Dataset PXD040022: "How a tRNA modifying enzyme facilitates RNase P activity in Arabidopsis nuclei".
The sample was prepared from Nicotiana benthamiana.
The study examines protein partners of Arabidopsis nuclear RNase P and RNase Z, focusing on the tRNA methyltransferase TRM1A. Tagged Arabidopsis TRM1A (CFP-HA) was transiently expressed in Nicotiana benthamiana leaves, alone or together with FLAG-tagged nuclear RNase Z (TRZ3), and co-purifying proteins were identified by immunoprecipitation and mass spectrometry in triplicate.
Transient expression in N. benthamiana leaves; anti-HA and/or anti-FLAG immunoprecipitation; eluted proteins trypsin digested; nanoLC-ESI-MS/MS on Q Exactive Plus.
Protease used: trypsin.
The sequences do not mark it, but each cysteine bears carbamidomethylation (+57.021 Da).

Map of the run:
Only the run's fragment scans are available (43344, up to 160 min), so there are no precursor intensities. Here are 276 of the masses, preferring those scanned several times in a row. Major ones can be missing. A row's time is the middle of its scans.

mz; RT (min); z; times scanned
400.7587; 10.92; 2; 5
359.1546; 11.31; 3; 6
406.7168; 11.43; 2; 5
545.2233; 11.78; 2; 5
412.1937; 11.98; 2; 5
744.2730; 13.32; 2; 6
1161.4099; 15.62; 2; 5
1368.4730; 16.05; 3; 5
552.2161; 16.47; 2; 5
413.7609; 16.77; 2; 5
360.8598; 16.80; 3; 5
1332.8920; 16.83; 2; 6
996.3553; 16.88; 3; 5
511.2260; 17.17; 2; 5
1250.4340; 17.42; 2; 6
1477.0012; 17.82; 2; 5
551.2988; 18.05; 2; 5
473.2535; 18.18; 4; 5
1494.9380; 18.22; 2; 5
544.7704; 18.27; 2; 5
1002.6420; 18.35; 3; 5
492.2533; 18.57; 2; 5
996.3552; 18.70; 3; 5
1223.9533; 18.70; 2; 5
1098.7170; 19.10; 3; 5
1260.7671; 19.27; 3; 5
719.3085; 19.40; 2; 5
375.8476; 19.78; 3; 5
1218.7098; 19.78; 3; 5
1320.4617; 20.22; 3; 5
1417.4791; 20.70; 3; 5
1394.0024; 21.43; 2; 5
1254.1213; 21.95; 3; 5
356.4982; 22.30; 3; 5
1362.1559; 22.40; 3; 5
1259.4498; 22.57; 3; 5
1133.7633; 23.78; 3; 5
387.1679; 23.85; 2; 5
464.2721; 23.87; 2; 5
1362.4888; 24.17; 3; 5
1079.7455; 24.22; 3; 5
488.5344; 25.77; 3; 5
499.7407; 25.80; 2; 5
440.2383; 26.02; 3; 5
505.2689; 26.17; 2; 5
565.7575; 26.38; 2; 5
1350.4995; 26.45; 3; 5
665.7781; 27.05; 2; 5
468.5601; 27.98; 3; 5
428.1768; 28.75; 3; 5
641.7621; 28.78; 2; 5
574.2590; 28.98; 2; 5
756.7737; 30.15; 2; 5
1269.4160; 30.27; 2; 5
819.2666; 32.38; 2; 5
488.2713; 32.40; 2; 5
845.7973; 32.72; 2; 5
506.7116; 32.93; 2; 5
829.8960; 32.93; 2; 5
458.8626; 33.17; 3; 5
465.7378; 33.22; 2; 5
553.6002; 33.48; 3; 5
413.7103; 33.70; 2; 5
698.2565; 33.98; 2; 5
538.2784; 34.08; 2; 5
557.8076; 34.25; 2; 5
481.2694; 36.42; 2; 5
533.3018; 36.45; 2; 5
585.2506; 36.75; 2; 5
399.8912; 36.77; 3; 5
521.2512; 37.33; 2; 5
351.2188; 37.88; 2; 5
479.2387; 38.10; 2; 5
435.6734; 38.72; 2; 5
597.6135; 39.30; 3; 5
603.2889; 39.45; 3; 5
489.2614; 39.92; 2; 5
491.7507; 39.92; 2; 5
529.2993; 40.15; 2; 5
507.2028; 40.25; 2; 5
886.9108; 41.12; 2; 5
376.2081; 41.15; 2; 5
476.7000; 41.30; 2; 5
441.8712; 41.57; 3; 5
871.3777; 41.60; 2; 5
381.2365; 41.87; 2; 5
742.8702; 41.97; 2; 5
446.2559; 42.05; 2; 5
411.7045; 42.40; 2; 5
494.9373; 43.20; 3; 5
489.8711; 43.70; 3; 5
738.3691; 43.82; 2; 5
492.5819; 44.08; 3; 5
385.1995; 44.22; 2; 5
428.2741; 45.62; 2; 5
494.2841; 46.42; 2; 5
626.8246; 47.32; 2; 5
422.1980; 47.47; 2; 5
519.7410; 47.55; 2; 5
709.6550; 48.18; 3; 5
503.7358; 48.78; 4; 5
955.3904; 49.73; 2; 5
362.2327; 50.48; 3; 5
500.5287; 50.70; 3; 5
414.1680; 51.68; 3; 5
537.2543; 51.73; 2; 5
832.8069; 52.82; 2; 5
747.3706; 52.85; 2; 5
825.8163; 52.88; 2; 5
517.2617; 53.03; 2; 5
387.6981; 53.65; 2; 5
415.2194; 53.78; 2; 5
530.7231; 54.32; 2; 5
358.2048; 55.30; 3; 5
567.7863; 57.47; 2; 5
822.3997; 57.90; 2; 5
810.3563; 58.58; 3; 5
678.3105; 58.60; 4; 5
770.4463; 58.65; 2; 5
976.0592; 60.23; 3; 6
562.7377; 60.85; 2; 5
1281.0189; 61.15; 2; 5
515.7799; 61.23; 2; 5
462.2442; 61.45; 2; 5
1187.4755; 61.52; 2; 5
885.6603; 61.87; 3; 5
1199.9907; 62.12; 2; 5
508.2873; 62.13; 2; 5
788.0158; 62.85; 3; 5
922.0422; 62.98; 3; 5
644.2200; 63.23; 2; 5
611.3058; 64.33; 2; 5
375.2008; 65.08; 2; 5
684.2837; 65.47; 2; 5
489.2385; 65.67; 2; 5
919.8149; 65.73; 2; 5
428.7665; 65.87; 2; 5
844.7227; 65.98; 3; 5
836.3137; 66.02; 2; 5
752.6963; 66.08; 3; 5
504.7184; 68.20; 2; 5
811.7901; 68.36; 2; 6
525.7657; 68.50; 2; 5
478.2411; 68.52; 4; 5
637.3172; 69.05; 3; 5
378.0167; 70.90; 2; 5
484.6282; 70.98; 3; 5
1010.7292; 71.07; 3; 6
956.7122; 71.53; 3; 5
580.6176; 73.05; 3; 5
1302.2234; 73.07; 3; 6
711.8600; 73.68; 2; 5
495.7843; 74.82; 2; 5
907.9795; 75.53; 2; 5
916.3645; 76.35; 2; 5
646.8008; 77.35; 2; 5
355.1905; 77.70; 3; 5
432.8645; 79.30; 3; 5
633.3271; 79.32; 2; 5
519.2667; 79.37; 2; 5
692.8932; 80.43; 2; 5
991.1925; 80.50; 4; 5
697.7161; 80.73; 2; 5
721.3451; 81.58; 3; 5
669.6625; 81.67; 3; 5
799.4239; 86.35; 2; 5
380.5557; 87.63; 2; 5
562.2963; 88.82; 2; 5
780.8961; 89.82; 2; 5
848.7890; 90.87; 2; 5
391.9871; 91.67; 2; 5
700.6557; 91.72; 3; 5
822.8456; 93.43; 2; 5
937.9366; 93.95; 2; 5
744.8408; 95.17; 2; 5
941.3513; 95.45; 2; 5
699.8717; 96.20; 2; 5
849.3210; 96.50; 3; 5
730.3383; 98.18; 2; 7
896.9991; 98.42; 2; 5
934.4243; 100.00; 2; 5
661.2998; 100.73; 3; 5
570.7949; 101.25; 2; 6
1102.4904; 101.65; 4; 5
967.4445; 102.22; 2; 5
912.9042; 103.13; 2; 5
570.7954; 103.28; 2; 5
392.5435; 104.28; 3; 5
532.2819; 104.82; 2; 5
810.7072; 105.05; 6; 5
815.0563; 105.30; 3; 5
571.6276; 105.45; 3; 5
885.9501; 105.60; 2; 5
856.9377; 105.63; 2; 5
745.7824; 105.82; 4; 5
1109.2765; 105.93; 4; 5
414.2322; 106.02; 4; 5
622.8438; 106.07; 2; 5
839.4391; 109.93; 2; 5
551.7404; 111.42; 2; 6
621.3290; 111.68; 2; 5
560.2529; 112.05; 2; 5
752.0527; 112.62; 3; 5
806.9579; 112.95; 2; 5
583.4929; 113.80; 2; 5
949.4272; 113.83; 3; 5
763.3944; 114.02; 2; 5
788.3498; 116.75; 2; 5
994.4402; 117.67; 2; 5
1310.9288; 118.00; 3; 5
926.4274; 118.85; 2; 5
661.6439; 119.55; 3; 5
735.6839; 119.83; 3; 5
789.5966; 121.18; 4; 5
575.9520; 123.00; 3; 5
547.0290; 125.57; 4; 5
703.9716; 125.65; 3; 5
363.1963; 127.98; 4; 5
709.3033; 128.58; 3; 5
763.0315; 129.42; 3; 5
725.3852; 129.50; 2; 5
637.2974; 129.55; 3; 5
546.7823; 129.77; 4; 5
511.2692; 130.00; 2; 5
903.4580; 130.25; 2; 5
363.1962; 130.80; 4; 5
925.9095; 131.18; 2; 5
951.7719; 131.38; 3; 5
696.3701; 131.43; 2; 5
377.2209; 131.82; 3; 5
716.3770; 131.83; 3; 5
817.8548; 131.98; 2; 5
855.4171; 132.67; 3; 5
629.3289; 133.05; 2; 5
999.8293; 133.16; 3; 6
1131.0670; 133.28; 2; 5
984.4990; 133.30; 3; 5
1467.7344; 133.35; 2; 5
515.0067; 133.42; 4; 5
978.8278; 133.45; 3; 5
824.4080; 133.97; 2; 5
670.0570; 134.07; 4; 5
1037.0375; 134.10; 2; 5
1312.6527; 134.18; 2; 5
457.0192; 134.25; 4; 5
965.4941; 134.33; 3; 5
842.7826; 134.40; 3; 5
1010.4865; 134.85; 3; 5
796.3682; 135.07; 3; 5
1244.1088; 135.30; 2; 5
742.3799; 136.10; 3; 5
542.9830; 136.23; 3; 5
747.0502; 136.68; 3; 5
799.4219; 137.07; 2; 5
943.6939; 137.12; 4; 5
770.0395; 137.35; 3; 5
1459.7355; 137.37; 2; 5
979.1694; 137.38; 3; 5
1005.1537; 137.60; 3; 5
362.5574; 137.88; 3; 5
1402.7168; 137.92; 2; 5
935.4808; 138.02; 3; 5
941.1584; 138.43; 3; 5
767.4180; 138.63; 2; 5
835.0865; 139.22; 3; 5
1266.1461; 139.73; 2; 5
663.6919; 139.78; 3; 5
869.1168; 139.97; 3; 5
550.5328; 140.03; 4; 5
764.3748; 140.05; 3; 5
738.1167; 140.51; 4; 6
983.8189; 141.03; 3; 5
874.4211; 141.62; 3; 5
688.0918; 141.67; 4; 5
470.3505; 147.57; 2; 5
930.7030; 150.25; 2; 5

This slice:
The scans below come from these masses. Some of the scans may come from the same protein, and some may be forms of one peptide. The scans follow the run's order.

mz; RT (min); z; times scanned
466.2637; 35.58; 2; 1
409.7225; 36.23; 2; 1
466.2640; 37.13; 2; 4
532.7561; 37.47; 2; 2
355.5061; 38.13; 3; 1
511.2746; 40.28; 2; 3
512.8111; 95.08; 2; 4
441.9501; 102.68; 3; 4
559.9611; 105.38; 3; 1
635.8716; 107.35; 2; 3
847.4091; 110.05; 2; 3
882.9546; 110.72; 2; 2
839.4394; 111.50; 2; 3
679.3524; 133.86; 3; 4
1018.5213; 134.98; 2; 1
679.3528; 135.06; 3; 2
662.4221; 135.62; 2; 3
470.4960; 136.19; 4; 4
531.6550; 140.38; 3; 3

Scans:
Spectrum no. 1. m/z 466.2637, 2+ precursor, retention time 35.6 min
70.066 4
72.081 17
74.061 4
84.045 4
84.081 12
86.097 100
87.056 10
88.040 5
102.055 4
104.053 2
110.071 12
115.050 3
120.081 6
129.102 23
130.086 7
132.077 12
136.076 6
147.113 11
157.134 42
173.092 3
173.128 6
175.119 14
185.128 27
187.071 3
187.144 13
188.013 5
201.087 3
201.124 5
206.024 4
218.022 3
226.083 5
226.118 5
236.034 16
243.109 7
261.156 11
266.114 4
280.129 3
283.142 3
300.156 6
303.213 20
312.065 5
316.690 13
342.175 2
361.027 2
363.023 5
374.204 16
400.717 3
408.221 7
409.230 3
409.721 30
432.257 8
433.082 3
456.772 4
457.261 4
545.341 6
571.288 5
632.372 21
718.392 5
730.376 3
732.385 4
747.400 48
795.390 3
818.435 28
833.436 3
Assigned peaks: y1 at 175.12, y2 at 303.21, y3 at 432.26, y4 at 545.34, y5 at 632.37, y5(2+) at 316.69, y6 at 747.40, y6(2+) at 374.20, y7 at 818.44, y7(2+) at 409.72, b2 at 185.13, b3 at 300.16, y6-17 at 730.38, y7-18(2+) at 400.72, a2 at 157.13, precursor-18(2+) at 457.26, internal SL-28 at 173.13, internal AD at 187.07, internal SL at 201.12, immonium E-18 at 84.05, immonium K-17 at 84.08, immonium L/I at 86.10, immonium D at 88.04, immonium E at 102.06
Possible identities:
* LADSLEKR (confidence 0.99)
Protein: RNA helicase (LOC107821343, A0A1S4CPU2, Nicotiana tabacum)

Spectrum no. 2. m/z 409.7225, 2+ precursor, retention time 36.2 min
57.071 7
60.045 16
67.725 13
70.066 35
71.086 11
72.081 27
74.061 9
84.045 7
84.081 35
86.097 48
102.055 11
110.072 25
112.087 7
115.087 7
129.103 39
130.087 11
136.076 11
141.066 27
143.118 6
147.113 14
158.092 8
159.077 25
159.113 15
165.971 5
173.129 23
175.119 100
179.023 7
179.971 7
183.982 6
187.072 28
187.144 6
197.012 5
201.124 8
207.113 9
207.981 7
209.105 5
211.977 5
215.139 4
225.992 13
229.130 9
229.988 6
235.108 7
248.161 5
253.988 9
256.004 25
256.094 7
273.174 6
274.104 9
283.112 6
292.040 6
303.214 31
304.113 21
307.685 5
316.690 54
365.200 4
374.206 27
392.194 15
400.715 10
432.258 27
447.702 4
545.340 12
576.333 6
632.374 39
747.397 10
Compared with scan 1, the neutral mass is about 113.08 Da lighter. The peaks in common include that scan's y1, y2, y3, y4, y5, y5(2+), y6 and y6(2+). Shifted by that mass: scan 1's b3 to 187.07 (b2 here).
Assigned peaks: y1 at 175.12, y2 at 303.21, y3 at 432.26, y4 at 545.34, y4(2+) at 273.17, y5 at 632.37, y5(2+) at 316.69, y6 at 747.40, y6(2+) at 374.21, b2 at 187.07, b3 at 274.10, y1-17 at 158.09, y5-18(2+) at 307.69, y6-18(2+) at 365.20, b3-18 at 256.09, a2 at 159.08, precursor-18(2+) at 400.72, internal SL-28 at 173.13, internal SL at 201.12, immonium S at 60.05, immonium E-18 at 84.05, immonium K-17 at 84.08, immonium L/I at 86.10, immonium E at 102.06, immonium R-17 at 112.09
Possible identities:
* ADSLEKR (confidence 0.99)
Protein: RNA helicase (LOC107821343, A0A1S4CPU2, Nicotiana tabacum)

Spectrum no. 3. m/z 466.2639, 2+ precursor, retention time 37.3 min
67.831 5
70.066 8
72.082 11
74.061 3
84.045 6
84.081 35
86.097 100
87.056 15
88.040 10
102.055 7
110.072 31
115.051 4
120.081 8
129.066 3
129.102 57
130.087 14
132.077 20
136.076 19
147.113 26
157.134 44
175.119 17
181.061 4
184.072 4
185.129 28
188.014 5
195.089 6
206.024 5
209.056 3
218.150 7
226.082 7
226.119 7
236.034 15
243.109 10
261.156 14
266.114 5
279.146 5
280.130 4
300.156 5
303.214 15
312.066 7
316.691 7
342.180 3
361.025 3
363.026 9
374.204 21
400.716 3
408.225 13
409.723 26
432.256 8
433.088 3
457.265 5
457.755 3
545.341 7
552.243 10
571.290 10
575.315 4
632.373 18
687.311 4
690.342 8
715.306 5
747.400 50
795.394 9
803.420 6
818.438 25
Same precursor as scan 1, but 2 min later. Shared peaks include scan 1's y3, y4, y5, y5(2+), y6, y6(2+), y7 and y7(2+).
Assigned peaks: y1 at 175.12, y2 at 303.21, y3 at 432.26, y4 at 545.34, y5 at 632.37, y5(2+) at 316.69, y6 at 747.40, y6(2+) at 374.20, y7 at 818.44, y7(2+) at 409.72, b2 at 185.13, b3 at 300.16, y7-18(2+) at 400.72, a2 at 157.13, precursor-17(2+) at 457.76, immonium E-18 at 84.05, immonium K-17 at 84.08, immonium L/I at 86.10, immonium D at 88.04, immonium E at 102.06
Possible identities:
* LADSLEKR (confidence 0.99)
Protein: RNA helicase (LOC107821343, A0A1S4CPU2, Nicotiana tabacum)

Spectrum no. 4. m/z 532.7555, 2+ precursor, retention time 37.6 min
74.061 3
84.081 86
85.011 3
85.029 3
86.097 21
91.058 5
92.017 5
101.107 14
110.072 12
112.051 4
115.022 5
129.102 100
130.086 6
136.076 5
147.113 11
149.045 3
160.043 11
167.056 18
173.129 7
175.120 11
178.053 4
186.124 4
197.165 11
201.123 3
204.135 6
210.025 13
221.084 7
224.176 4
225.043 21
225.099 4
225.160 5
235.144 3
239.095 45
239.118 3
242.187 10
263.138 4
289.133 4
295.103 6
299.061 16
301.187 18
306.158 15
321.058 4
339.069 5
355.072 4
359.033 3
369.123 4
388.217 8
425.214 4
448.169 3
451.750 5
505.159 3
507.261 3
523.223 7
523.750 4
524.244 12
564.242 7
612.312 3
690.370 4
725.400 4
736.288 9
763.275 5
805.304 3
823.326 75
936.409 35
Assigned peaks: y1 at 175.12, y2 at 306.16, y4 at 564.24, y6 at 736.29, y7 at 823.33, y8 at 936.41, b2 at 242.19, y2-17 at 289.13, y7-18 at 805.30, b2-18 at 224.18, b2-17 at 225.16, a1 at 101.11, precursor-18(2+) at 523.75, precursor-17(2+) at 524.24, internal DEEM at 505.16, immonium K-17 at 84.08, immonium L/I at 86.10
Possible identities:
* KLSGDEEMR (confidence 0.99)
Protein: a variant or close relative of RNA helicase (LOC107821343, A0A1S4CPU2, Nicotiana tabacum)

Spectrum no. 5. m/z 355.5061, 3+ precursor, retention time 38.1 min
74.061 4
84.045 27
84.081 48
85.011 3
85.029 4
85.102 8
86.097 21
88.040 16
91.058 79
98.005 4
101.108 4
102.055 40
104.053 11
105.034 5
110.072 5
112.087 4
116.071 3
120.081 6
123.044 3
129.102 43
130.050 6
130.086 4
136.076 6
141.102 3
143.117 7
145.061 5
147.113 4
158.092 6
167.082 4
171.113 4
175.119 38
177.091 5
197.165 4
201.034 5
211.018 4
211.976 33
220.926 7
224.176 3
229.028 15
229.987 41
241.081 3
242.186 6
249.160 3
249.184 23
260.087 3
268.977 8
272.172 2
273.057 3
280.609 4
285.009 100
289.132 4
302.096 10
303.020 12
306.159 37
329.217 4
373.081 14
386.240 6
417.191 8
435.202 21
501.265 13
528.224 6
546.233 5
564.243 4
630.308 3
Same neutral mass as scan 4, in a different charge state. The peaks in common include scan 4's b2, y1, y2 and y4.
Assigned peaks: y1 at 175.12, y2 at 306.16, y3 at 435.20, y4 at 564.24, b2 at 242.19, b3 at 329.22, b4 at 386.24, b5 at 501.27, b6 at 630.31, y1-17 at 158.09, y2-17 at 289.13, y3-18 at 417.19, y4-18 at 546.23, b2-18 at 224.18, a1 at 101.11, internal SGD at 260.09, internal GDE at 302.10, immonium E-18 at 84.05, immonium K-17 at 84.08, immonium L/I at 86.10, immonium D at 88.04, immonium E at 102.06, immonium M at 104.05, immonium R-17 at 112.09
Possible identities:
* KLSGDEEMR (confidence 0.99)
Protein: a variant or close relative of RNA helicase (LOC107821343, A0A1S4CPU2, Nicotiana tabacum)

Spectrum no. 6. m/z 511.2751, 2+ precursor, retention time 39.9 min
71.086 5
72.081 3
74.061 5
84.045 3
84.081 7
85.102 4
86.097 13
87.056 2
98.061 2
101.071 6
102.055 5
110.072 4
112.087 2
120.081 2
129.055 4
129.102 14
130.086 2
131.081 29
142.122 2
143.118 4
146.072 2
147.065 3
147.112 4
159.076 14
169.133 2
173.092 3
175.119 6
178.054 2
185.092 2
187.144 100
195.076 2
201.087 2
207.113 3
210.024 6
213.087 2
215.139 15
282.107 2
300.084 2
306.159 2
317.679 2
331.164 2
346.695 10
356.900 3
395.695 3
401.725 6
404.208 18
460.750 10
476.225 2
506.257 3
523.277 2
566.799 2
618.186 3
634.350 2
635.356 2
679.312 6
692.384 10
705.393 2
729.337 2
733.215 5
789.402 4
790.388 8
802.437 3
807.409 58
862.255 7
Assigned peaks: y1 at 147.11, y5 at 635.36, y6 at 692.38, y6(2+) at 346.70, y7 at 807.41, y7(2+) at 404.21, y8(2+) at 460.75, b2 at 215.14, y1-18 at 129.10, y1-17 at 130.09, y7-17 at 790.39, y7-17(2+) at 395.70, a1 at 74.06, a2 at 187.14, internal N[Deamidated]GFR at 476.23, immonium Q-17 at 84.05, immonium K-17 at 84.08, immonium L/I at 86.10, immonium Q at 101.07, immonium R-17 at 112.09, immonium F at 120.08
Possible identities:
* TLN[Deamidated]GFRQGK (confidence 0.99)
Protein: RNA helicase (LOC107821343, A0A1S4CPU2, Nicotiana tabacum)

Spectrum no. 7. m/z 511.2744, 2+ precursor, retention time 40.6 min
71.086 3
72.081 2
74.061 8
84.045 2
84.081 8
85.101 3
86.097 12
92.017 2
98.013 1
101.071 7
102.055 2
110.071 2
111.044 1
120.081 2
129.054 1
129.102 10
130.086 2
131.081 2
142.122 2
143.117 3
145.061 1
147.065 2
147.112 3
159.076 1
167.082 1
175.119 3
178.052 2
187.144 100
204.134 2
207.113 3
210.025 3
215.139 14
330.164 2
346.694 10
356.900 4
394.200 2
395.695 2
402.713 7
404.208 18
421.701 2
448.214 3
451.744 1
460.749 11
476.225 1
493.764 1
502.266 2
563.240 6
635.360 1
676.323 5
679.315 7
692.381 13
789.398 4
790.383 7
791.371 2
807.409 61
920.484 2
Same precursor as scan 6. Shared peaks include that scan's b2, y1, y5, y6, y6(2+), y7, y7(2+) and y8(2+).
Assigned peaks: y1 at 147.11, y2 at 204.13, y5 at 635.36, y6 at 692.38, y6(2+) at 346.69, y7 at 807.41, y7(2+) at 404.21, y8 at 920.48, y8(2+) at 460.75, b2 at 215.14, b3 at 330.16, y1-18 at 129.10, y1-17 at 130.09, y7-17 at 790.38, y7-17(2+) at 395.70, a1 at 74.06, a2 at 187.14, precursor-18(2+) at 502.27, internal N[Deamidated]GFR at 476.23, immonium Q-17 at 84.05, immonium K-17 at 84.08, immonium L/I at 86.10, immonium Q at 101.07, immonium F at 120.08
Possible identities:
* TLN[Deamidated]GFRQGK (confidence 0.99)
Protein: RNA helicase (LOC107821343, A0A1S4CPU2, Nicotiana tabacum)

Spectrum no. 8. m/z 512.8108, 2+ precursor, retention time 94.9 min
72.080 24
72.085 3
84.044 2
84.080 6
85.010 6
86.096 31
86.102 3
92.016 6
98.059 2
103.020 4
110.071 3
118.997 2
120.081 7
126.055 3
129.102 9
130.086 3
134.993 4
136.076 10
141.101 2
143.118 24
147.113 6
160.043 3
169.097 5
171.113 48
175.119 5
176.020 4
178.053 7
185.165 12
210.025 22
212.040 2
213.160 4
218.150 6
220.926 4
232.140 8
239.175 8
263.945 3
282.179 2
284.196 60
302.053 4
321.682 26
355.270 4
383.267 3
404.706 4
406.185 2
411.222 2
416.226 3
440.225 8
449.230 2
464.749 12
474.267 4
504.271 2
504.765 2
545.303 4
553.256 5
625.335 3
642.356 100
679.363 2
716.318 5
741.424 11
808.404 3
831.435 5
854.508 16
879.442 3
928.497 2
Assigned peaks: y1 at 175.12, y2 at 232.14, y4 at 474.27, y5 at 545.30, y6 at 642.36, y6(2+) at 321.68, y7 at 741.42, y8 at 854.51, b2 at 171.11, b3 at 284.20, b4 at 383.27, y6-17 at 625.34, a2 at 143.12, a4 at 355.27, internal PA-28 at 141.10, internal PA at 169.10, internal VL-28 at 185.17, internal VL at 213.16, internal PAL at 282.18, internal PALE at 411.22, immonium V at 72.08, immonium E-18 at 84.04, immonium L/I at 86.10
Possible identities:
* AVLVPALEGR (confidence 0.99)
Protein: RNA helicase (LOC107821343, A0A1S4CPU2, Nicotiana tabacum)

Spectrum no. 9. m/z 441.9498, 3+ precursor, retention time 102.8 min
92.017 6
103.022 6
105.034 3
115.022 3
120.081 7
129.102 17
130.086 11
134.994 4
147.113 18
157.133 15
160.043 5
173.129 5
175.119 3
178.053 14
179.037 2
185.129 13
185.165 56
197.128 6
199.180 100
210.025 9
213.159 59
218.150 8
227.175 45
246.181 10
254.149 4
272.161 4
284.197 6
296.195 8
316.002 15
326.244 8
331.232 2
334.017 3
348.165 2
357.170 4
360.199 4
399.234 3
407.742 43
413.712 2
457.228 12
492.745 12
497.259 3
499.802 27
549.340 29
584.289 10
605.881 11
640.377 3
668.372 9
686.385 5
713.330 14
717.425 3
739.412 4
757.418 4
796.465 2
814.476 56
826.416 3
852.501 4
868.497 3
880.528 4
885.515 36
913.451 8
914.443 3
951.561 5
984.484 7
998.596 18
Assigned peaks: y1 at 147.11, y2 at 218.15, y3 at 331.23, y6 at 717.43, y7 at 814.48, y7(2+) at 407.74, y8 at 885.52, y9 at 998.60, y9(2+) at 499.80, y10(2+) at 549.34, y11(2+) at 605.88, b2 at 227.18, b3 at 326.24, y1-18 at 129.10, y1-17 at 130.09, y7-18 at 796.47, y7-17(2+) at 399.23, a2 at 199.18, internal LA-28 at 157.13, internal LA at 185.13, internal LV-28 at 185.17, internal LV at 213.16, internal VLA at 284.20, internal PTRELA at 668.37
Possible identities:
* ILVLAPTRELAK (confidence 0.99)
Protein: RNA helicase (LOC107821343, A0A1S4CPU2, Nicotiana tabacum)

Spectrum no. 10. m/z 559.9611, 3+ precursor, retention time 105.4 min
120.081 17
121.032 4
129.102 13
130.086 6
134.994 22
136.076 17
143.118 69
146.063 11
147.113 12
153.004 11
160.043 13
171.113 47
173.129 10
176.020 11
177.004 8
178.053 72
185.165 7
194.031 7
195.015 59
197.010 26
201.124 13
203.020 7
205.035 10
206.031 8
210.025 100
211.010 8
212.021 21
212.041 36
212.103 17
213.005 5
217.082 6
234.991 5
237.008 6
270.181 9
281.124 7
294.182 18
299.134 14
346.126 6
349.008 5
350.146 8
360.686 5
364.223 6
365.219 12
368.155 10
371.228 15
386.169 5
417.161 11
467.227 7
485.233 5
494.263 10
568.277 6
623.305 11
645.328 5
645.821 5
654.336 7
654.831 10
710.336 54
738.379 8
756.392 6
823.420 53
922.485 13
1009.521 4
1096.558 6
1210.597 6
Assigned peaks: y1 at 147.11, y2 at 294.18, y3 at 365.22, y4 at 494.26, y5 at 623.31, y6 at 710.34, y7 at 823.42, y8 at 922.49, y9 at 1009.52, y10 at 1096.56, y11 at 1210.60, y12(2+) at 654.34, b2 at 171.11, b3 at 270.18, b4 at 371.23, b8 at 756.39, y1-18 at 129.10, y1-17 at 130.09, y12-18(2+) at 645.33, y12-17(2+) at 645.82, b8-18 at 738.38, a2 at 143.12, internal PNS-18 at 281.12, internal PNS at 299.13, internal SEE at 346.13, internal PNSS at 386.17, internal SEEA at 417.16, internal PNSSV at 485.23, immonium F at 120.08, y12(2+) isotope at 654.83
Possible identities:
* AVVTPNSSVLSEEAFK (confidence 0.99)
Protein: RNA helicase (LOC107821343, A0A1S4CPU2, Nicotiana tabacum)

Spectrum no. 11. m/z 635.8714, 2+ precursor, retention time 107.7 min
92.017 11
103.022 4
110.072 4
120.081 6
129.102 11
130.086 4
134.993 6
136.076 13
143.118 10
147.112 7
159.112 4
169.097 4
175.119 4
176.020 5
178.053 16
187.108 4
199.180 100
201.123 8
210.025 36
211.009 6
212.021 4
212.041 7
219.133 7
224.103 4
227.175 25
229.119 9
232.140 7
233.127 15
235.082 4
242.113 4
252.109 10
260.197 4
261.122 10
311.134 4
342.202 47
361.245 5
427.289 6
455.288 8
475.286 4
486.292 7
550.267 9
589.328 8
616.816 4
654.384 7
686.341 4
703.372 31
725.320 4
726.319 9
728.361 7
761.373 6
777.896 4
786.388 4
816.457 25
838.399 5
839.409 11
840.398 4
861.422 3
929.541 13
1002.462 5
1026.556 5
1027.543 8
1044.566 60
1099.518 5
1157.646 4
Assigned peaks: y1 at 147.11, y2 at 260.20, y3 at 361.25, y4 at 475.29, y5 at 589.33, y6 at 703.37, y7 at 816.46, y8 at 929.54, y9 at 1044.57, y10 at 1157.65, b2 at 227.18, b3 at 342.20, b4 at 455.29, y1-18 at 129.10, y1-17 at 130.09, y6-17 at 686.34, y9-18 at 1026.56, y9-17 at 1027.54, a2 at 199.18, a4 at 427.29, internal ID-28 at 201.12, internal ID at 229.12
Possible identities:
* LIDLINNNTLK (confidence 0.99)
Protein: RNA helicase (LOC107821343, A0A1S4CPU2, Nicotiana tabacum)

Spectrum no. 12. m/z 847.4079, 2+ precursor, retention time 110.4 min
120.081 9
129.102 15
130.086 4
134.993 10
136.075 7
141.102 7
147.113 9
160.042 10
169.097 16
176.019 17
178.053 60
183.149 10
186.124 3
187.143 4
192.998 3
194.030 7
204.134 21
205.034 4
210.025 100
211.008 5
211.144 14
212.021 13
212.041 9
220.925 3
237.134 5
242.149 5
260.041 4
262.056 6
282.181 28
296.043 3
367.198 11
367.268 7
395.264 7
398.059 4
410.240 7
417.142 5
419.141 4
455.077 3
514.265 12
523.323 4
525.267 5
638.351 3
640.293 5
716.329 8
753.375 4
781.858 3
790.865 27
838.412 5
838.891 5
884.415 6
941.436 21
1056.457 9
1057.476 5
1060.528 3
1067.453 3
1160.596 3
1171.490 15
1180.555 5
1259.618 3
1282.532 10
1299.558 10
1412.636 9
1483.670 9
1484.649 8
Assigned peaks: y1 at 147.11, y2 at 204.13, y3 at 367.20, y4 at 514.27, y6 at 716.33, y8 at 884.42, y9 at 941.44, y10 at 1056.46, y11 at 1171.49, y12 at 1299.56, y13 at 1412.64, y14 at 1483.67, y15(2+) at 790.87, b2 at 211.14, b3 at 282.18, b4 at 395.26, b5 at 523.32, b6 at 638.35, b7 at 753.38, b12 at 1180.56, y1-18 at 129.10, y1-17 at 130.09, y2-18 at 186.12, y12-17 at 1282.53, y15-18(2+) at 781.86, a2 at 183.15, a4 at 367.27, precursor-17(2+) at 838.89, internal PA-28 at 141.10, internal PA at 169.10, internal LQ at 242.15, internal PALQ at 410.24, internal PALQD at 525.27, internal PALQDD at 640.29, immonium F at 120.08, immonium Y at 136.08
Possible identities:
* LPALQDDGPASDFYGK (confidence 0.99)
Protein: RNA helicase (LOC107821343, A0A1S4CPU2, Nicotiana tabacum)

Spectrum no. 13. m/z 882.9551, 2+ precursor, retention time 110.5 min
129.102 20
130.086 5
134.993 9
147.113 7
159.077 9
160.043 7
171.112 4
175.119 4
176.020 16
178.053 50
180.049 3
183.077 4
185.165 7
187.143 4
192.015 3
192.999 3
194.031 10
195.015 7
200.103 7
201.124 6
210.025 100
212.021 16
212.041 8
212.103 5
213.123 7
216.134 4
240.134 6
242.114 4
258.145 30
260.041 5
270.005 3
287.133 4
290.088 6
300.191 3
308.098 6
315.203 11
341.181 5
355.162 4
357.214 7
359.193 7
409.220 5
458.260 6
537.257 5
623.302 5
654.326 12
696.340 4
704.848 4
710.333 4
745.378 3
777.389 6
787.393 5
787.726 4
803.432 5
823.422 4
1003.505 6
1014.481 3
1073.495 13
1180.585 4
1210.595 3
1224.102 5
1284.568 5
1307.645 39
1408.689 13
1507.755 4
Relative to scan 10, the neutral mass is about 87.03 Da heavier. Recurring here: that scan's y1, y5, y6, y7, y11 and y12(2+). Shifted by that mass: that scan's b2 to 258.15 (b3 here), b3 to 357.21 (b4 here), b4 to 458.26 (b5 here).
Assigned peaks: y1 at 147.11, y5 at 623.30, y6 at 710.33, y7 at 823.42, y11 at 1210.60, y12 at 1307.65, y12(2+) at 654.33, y13 at 1408.69, y13(2+) at 704.85, y14 at 1507.76, b2 at 159.08, b3 at 258.15, b4 at 357.21, b5 at 458.26, y1-18 at 129.10, y1-17 at 130.09, y13-17(2+) at 696.34, y14-18(2+) at 745.38, b3-18 at 240.13, internal VVT at 300.19
Possible identities:
* SAVVTPNSSVLSEEAFK (confidence 0.99)
Protein: RNA helicase (LOC107821343, A0A1S4CPU2, Nicotiana tabacum)

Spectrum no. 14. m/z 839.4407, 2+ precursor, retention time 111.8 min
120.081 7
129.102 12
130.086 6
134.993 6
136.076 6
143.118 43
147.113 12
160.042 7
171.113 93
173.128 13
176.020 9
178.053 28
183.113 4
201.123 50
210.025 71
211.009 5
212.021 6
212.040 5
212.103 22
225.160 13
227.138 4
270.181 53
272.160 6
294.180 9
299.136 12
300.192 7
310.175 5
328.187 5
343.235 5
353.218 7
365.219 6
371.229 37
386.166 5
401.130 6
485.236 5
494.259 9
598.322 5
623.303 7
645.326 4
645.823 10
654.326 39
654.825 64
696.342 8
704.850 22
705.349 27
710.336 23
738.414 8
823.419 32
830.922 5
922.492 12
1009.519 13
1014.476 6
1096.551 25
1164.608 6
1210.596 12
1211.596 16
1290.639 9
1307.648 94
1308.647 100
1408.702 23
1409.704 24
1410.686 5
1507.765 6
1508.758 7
Same neutral mass as scan 10, at another charge, but 6 min later. Recurring here: scan 10's y5, y6, y7, y8, y9, y10, y11 and y12(2+).
Assigned peaks: y1 at 147.11, y2 at 294.18, y3 at 365.22, y4 at 494.26, y5 at 623.30, y6 at 710.34, y7 at 823.42, y8 at 922.49, y9 at 1009.52, y10 at 1096.55, y11 at 1210.60, y12 at 1307.65, y12(2+) at 654.33, y13 at 1408.70, y13(2+) at 704.85, y14 at 1507.77, b2 at 171.11, b3 at 270.18, b4 at 371.23, y1-18 at 129.10, y1-17 at 130.09, y12-18(2+) at 645.33, y13-17(2+) at 696.34, b4-18 at 353.22, a2 at 143.12, a4 at 343.24, precursor-17(2+) at 830.92, internal VT-28 at 173.13, internal VT-18 at 183.11, internal VT at 201.12, internal PN at 212.10, internal PNS at 299.14, internal VVT at 300.19, internal PNSS at 386.17, internal PNSSV at 485.24, internal PNSSVL at 598.32, immonium F at 120.08, y13(2+) isotope at 705.35, y11 isotope at 1211.60, y12 isotope at 1308.65, y13 isotope at 1409.70, y14 isotope at 1508.76
Possible identities:
* AVVTPNSSVLSEEAFK (confidence 0.99)
Protein: RNA helicase (LOC107821343, A0A1S4CPU2, Nicotiana tabacum)

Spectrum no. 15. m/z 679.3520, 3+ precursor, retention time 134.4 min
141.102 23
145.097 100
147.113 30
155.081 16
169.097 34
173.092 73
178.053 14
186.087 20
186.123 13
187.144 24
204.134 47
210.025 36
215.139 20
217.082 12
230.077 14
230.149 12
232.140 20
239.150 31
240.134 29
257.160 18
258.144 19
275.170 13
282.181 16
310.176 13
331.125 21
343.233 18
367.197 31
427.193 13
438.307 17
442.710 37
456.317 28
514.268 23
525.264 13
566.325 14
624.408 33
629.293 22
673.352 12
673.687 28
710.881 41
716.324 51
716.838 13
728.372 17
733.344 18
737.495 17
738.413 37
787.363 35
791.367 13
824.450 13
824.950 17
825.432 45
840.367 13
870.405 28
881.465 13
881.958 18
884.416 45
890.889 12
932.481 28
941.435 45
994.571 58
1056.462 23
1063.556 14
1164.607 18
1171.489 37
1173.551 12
Relative to scan 12, the neutral mass is about 342.23 Da heavier. The peaks in common include that scan's y2, y3, y4, y6, y8, y9, y10 and y11. Moved by the same mass: that scan's b3 to 624.41 (b6 here), b4 to 737.50 (b7 here).
Assigned peaks: y1 at 147.11, y2 at 204.13, y3 at 367.20, y4 at 514.27, y5 at 629.29, y6 at 716.32, y7 at 787.36, y8 at 884.42, y8(2+) at 442.71, y9 at 941.44, y10 at 1056.46, y11 at 1171.49, b2 at 215.14, b3 at 343.23, b4 at 456.32, b6 at 624.41, b7 at 737.50, y2-18 at 186.12, b4-18 at 438.31, a2 at 187.14, precursor-18(3+) at 673.35, internal LPA at 282.18, internal PALQD at 525.26, precursor-18(3+) isotope at 673.69
Possible identities:
* ITKLPALQDDGPASDFYGK (confidence 0.99)
Protein: RNA helicase (LOC107821343, A0A1S4CPU2, Nicotiana tabacum)

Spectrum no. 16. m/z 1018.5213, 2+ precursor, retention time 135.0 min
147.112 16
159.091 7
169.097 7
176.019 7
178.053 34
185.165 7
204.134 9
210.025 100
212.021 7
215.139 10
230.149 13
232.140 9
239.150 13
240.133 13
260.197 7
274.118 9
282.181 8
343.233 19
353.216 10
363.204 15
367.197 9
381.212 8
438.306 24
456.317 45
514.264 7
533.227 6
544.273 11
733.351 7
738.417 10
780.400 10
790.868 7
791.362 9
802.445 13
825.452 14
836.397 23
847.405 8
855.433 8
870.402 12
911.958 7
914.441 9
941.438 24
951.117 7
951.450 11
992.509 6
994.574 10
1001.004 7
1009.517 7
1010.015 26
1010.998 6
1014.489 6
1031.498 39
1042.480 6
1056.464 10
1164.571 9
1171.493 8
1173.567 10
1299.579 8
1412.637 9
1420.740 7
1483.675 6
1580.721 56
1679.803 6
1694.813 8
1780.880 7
Same neutral mass as scan 15, at another charge. Recurring here: that scan's b4, y1, y2, y3, y4, y9, y10 and y11.
Assigned peaks: y1 at 147.11, y2 at 204.13, y3 at 367.20, y4 at 514.26, y9 at 941.44, y10 at 1056.46, y11 at 1171.49, y13 at 1412.64, y14 at 1483.68, y15 at 1580.72, y15(2+) at 790.87, y16(2+) at 847.41, b2 at 215.14, b3 at 343.23, b4 at 456.32, b4-18 at 438.31, precursor-18(2+) at 1009.52, precursor-17(2+) at 1010.02, internal LPA at 282.18
Possible identities:
* ITKLPALQDDGPASDFYGK (confidence 0.99)
Protein: RNA helicase (LOC107821343, A0A1S4CPU2, Nicotiana tabacum)

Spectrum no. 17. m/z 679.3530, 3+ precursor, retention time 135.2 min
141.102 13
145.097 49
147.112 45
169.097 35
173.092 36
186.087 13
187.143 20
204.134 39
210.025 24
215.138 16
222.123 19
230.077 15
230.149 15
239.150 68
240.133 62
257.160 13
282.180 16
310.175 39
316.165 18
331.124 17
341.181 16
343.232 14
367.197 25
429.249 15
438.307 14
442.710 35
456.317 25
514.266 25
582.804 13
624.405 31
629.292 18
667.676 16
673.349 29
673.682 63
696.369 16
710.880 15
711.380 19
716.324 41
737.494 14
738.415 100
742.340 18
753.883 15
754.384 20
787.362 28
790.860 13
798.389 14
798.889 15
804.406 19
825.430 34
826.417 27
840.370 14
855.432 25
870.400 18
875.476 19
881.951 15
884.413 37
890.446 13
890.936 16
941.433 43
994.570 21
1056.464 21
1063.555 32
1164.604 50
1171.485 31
Same precursor as scan 15. The peaks in common include that scan's y5, y6, y7, y8, y8(2+), y9, y10 and y11.
Assigned peaks: y1 at 147.11, y2 at 204.13, y3 at 367.20, y4 at 514.27, y5 at 629.29, y6 at 716.32, y7 at 787.36, y8 at 884.41, y8(2+) at 442.71, y9 at 941.43, y10 at 1056.46, y11 at 1171.49, y14(2+) at 742.34, y15(2+) at 790.86, b2 at 215.14, b3 at 343.23, b4 at 456.32, b6 at 624.41, b7 at 737.49, b4-18 at 438.31, b16-18(2+) at 826.42, a2 at 187.14, precursor-18(3+) at 673.35, internal PA-28 at 141.10, internal PA at 169.10, internal TK at 230.15, internal LPA at 282.18, precursor-18(3+) isotope at 673.68
Possible identities:
* ITKLPALQDDGPASDFYGK (confidence 0.90)
Protein: RNA helicase (LOC107821343, A0A1S4CPU2, Nicotiana tabacum)

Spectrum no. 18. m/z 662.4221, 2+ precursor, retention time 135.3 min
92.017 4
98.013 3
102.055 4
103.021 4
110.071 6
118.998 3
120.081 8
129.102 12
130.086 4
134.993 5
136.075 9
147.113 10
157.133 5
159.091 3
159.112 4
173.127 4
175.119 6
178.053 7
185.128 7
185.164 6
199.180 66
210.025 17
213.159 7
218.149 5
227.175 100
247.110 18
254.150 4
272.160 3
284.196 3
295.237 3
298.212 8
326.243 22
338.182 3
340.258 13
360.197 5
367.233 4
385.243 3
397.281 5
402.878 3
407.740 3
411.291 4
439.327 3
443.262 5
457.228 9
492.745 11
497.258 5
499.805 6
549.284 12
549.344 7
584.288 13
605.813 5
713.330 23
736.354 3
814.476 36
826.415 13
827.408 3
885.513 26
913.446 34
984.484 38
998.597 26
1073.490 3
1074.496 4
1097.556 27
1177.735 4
Same neutral mass as scan 9, in a different charge state, but 32 min later. Shared peaks include that scan's b3, y1, y2, y7, y7(2+), y8, y9 and y9(2+).
Assigned peaks: y1 at 147.11, y2 at 218.15, y7 at 814.48, y7(2+) at 407.74, y8 at 885.51, y8(2+) at 443.26, y9 at 998.60, y9(2+) at 499.81, b2 at 227.18, b3 at 326.24, b4 at 439.33, b11 at 1177.74, y1-18 at 129.10, y1-17 at 130.09, a2 at 199.18, internal LA-28 at 157.13, internal LA at 185.13, internal LV-28 at 185.16, internal LV at 213.16, internal VLA at 284.20, internal LVLA at 397.28, immonium E at 102.06
Possible identities:
* ILVLAPTRELAK (confidence 0.99)
Protein: RNA helicase (LOC107821343, A0A1S4CPU2, Nicotiana tabacum)
Looks chimeric with: ILLASIESHANR (2+), giving y1 at 175.12, b3 at 340.26, y3 at 360.20, y4 at 497.26, y5 at 584.29, y6 at 713.33, y7 at 826.42, y8 at 913.45, y9 at 984.48

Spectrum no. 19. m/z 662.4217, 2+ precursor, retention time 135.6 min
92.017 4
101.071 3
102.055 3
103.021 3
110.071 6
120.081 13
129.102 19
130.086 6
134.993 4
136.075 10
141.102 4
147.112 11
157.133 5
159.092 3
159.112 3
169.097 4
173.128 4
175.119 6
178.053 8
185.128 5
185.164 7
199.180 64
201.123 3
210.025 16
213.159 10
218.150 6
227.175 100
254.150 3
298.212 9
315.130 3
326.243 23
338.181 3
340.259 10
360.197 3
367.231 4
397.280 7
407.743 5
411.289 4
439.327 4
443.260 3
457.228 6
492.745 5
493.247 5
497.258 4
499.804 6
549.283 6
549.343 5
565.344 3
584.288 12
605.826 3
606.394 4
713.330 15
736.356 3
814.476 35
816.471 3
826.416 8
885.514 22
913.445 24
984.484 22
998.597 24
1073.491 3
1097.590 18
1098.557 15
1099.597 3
Same precursor as scan 18 and at about the same time. Recurring here: that scan's y1, y2, y7, y7(2+), y8, y8(2+), y9 and y9(2+).
Assigned peaks: y1 at 147.11, y2 at 218.15, y7 at 814.48, y7(2+) at 407.74, y8 at 885.51, y8(2+) at 443.26, y9 at 998.60, y9(2+) at 499.80, b2 at 227.18, b3 at 326.24, b4 at 439.33, y1-18 at 129.10, y1-17 at 130.09, y2-17 at 201.12, a2 at 199.18, internal AP-28 at 141.10, internal LA-28 at 157.13, internal AP at 169.10, internal LA at 185.13, internal LV-28 at 185.16, internal LV at 213.16, internal LVLA at 397.28, immonium E at 102.06
Possible identities:
* ILVLAPTRELAK (confidence 0.99)
Protein: RNA helicase (LOC107821343, A0A1S4CPU2, Nicotiana tabacum)
Looks chimeric with: ILLASIESHANR (2+), giving y1 at 175.12, b3 at 340.26, y3 at 360.20, y4 at 497.26, y5 at 584.29, y6 at 713.33, y7 at 826.42, y8 at 913.45, y9 at 984.48

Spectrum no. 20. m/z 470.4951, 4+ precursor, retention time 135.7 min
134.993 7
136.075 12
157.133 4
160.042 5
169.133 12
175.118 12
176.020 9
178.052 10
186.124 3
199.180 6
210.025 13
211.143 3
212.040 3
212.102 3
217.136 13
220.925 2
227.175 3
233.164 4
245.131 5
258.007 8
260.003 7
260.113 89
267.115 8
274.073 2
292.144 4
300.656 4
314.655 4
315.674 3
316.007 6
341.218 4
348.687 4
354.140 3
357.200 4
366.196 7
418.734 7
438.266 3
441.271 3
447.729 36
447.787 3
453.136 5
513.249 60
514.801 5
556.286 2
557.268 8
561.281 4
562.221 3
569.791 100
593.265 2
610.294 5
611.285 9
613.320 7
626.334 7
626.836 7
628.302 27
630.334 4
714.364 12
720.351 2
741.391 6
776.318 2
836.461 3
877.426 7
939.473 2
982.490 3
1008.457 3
Assigned peaks: y1 at 175.12, y5(2+) at 315.67, y6(2+) at 366.20, y7(2+) at 447.73, y8(2+) at 513.25, y9(2+) at 569.79, y10(2+) at 626.33, b6 at 557.27, b7 at 628.30, b7(2+) at 314.66, b8 at 741.39, y5-17 at 613.32, y6-17 at 714.36, y7-17 at 877.43, y8-17 at 1008.46, y9-17(2+) at 561.28, b7-18 at 610.29, b9-18 at 836.46, b9-18(2+) at 418.73, internal GK at 186.12, internal IL-28 at 199.18, internal LM-28 at 217.14, internal IL at 227.18, internal LM at 245.13, immonium Y at 136.08, y10(2+) isotope at 626.84
Possible identities:
* AGKEGNAILMYTGNQRR (confidence 0.99)
Protein: RNA helicase (LOC107821343, A0A1S4CPU2, Nicotiana tabacum)

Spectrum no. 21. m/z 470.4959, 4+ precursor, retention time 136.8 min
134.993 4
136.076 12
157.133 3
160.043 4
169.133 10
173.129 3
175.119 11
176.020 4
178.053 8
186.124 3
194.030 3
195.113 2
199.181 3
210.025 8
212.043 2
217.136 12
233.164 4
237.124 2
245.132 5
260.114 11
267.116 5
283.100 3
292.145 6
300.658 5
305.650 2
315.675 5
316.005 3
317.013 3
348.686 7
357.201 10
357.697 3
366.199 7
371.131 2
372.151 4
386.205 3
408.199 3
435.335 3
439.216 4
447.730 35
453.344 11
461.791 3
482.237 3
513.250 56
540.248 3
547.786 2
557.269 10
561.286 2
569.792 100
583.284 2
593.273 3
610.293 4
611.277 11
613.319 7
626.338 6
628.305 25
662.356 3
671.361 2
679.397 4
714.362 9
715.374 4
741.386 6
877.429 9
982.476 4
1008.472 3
The same precursor as scan 20. The peaks in common include scan 20's b8, y1, y5(2+), y6(2+), y7(2+), y8(2+), y9(2+) and y10(2+).
Assigned peaks: y1 at 175.12, y5(2+) at 315.68, y6(2+) at 366.20, y7(2+) at 447.73, y8(2+) at 513.25, y9(2+) at 569.79, y10(2+) at 626.34, b4 at 386.21, b6 at 557.27, b7 at 628.31, b8 at 741.39, y5-17 at 613.32, y6-17 at 714.36, y7-17 at 877.43, y7-17(2+) at 439.22, y8-17 at 1008.47, b7-18 at 610.29, b7-17 at 611.28, b7-18(2+) at 305.65, internal GK at 186.12, internal LM-28 at 217.14, internal LM at 245.13, internal EGNA at 372.15, immonium Y at 136.08
Possible identities:
* AGKEGNAILMYTGNQRR (confidence 0.99)
Protein: RNA helicase (LOC107821343, A0A1S4CPU2, Nicotiana tabacum)

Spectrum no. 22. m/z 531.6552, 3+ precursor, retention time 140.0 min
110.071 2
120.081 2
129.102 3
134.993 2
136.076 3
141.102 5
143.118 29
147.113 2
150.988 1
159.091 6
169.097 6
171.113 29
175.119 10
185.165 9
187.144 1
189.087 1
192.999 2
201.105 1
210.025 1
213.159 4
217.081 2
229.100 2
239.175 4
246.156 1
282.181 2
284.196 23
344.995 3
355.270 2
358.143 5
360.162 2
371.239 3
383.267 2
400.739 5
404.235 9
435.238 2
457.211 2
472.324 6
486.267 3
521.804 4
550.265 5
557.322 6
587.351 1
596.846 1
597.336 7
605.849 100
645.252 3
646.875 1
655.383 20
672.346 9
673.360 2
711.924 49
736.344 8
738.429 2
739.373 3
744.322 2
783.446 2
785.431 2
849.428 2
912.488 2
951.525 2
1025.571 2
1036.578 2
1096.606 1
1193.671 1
Against scan 8, this peptide measures about 568.34 Da heavier. Recurring here: that scan's b2, b3, b4 and y1. Moved by the same mass, divided by the ion's charge: that scan's y6(2+) to 605.85 (y11(2+) here).
Assigned peaks: y1 at 175.12, y2 at 246.16, y4 at 472.32, y5 at 587.35, y7(2+) at 400.74, y9(2+) at 521.80, y10(2+) at 557.32, y11(2+) at 605.85, y12(2+) at 655.38, y13(2+) at 711.92, b2 at 171.11, b3 at 284.20, b4 at 383.27, y7-17 at 783.45, y8-17 at 912.49, y9-17 at 1025.57, y10-17 at 1096.61, y11-17 at 1193.67, y11-18(2+) at 596.85, y11-17(2+) at 597.34, y12-17(2+) at 646.88, a2 at 143.12, a4 at 355.27, internal PA-28 at 141.10, internal PA at 169.10, internal VL-28 at 185.17, internal VL at 213.16, internal PAL at 282.18
Possible identities:
* AVLVPALEGRDIIAR (confidence 0.99)
Protein: RNA helicase (LOC107821343, A0A1S4CPU2, Nicotiana tabacum)

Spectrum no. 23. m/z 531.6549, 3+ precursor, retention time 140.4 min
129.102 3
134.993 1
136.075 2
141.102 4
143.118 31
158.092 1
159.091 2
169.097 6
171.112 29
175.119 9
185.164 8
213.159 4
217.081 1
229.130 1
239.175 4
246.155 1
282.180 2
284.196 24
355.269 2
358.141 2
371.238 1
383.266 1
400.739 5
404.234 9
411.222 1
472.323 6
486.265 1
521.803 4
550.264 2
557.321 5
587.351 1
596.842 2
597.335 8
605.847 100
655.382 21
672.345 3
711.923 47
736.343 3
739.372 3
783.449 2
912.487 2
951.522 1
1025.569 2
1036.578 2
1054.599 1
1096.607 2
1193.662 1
Same precursor as scan 22 and at about the same time. Recurring here: that scan's y4, y5, y7(2+), y9(2+), y10(2+), y11(2+), y12(2+) and y13(2+).
Assigned peaks: y1 at 175.12, y2 at 246.16, y4 at 472.32, y5 at 587.35, y7(2+) at 400.74, y9(2+) at 521.80, y10(2+) at 557.32, y11(2+) at 605.85, y12(2+) at 655.38, y13(2+) at 711.92, b2 at 171.11, b3 at 284.20, b4 at 383.27, y1-17 at 158.09, y2-17 at 229.13, y7-17 at 783.45, y8-17 at 912.49, y9-17 at 1025.57, y10-17 at 1096.61, y11-17 at 1193.66, y11-18(2+) at 596.84, y11-17(2+) at 597.34, a2 at 143.12, a4 at 355.27, internal PA-28 at 141.10, internal PA at 169.10, internal VL-28 at 185.16, internal VL at 213.16, internal PAL at 282.18, internal PALE at 411.22
Possible identities:
* AVLVPALEGRDIIAR (confidence 0.99)
Protein: RNA helicase (LOC107821343, A0A1S4CPU2, Nicotiana tabacum)

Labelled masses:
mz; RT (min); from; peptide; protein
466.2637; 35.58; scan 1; LADSLEKR; RNA helicase (A0A1S4CPU2)
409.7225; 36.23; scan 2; ADSLEKR; RNA helicase (A0A1S4CPU2)
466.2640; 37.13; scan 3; LADSLEKR; RNA helicase (A0A1S4CPU2)
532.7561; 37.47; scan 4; KLSGDEEMR; a variant or close relative of RNA helicase (A0A1S4CPU2)
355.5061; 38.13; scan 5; KLSGDEEMR; a variant or close relative of RNA helicase (A0A1S4CPU2)
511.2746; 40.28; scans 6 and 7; TLN[Deamidated]GFRQGK; RNA helicase (A0A1S4CPU2)
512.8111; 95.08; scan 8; AVLVPALEGR; RNA helicase (A0A1S4CPU2)
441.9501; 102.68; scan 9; ILVLAPTRELAK; RNA helicase (A0A1S4CPU2)
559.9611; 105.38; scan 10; AVVTPNSSVLSEEAFK; RNA helicase (A0A1S4CPU2)
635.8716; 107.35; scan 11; LIDLINNNTLK; RNA helicase (A0A1S4CPU2)
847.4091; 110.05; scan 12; LPALQDDGPASDFYGK; RNA helicase (A0A1S4CPU2)
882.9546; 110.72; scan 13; SAVVTPNSSVLSEEAFK; RNA helicase (A0A1S4CPU2)
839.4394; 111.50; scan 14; AVVTPNSSVLSEEAFK; RNA helicase (A0A1S4CPU2)
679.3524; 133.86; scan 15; ITKLPALQDDGPASDFYGK; RNA helicase (A0A1S4CPU2)
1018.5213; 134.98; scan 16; ITKLPALQDDGPASDFYGK; RNA helicase (A0A1S4CPU2)
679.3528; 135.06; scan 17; ITKLPALQDDGPASDFYGK; RNA helicase (A0A1S4CPU2)
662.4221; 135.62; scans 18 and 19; ILVLAPTRELAK; RNA helicase (A0A1S4CPU2)
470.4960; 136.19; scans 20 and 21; AGKEGNAILMYTGNQRR; RNA helicase (A0A1S4CPU2)
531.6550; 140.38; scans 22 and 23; AVLVPALEGRDIIAR; RNA helicase (A0A1S4CPU2)

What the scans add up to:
- Scans 1, 2, 3, 4, 5, 6, 7, 8, 9, 10, 11, 12, 13, 14, 15, 16, 17, 18, 19, 20, 21, 22 and 23: 13 peptides of RNA helicase (LOC107821343, A0A1S4CPU2, Nicotiana tabacum) or of its close relatives.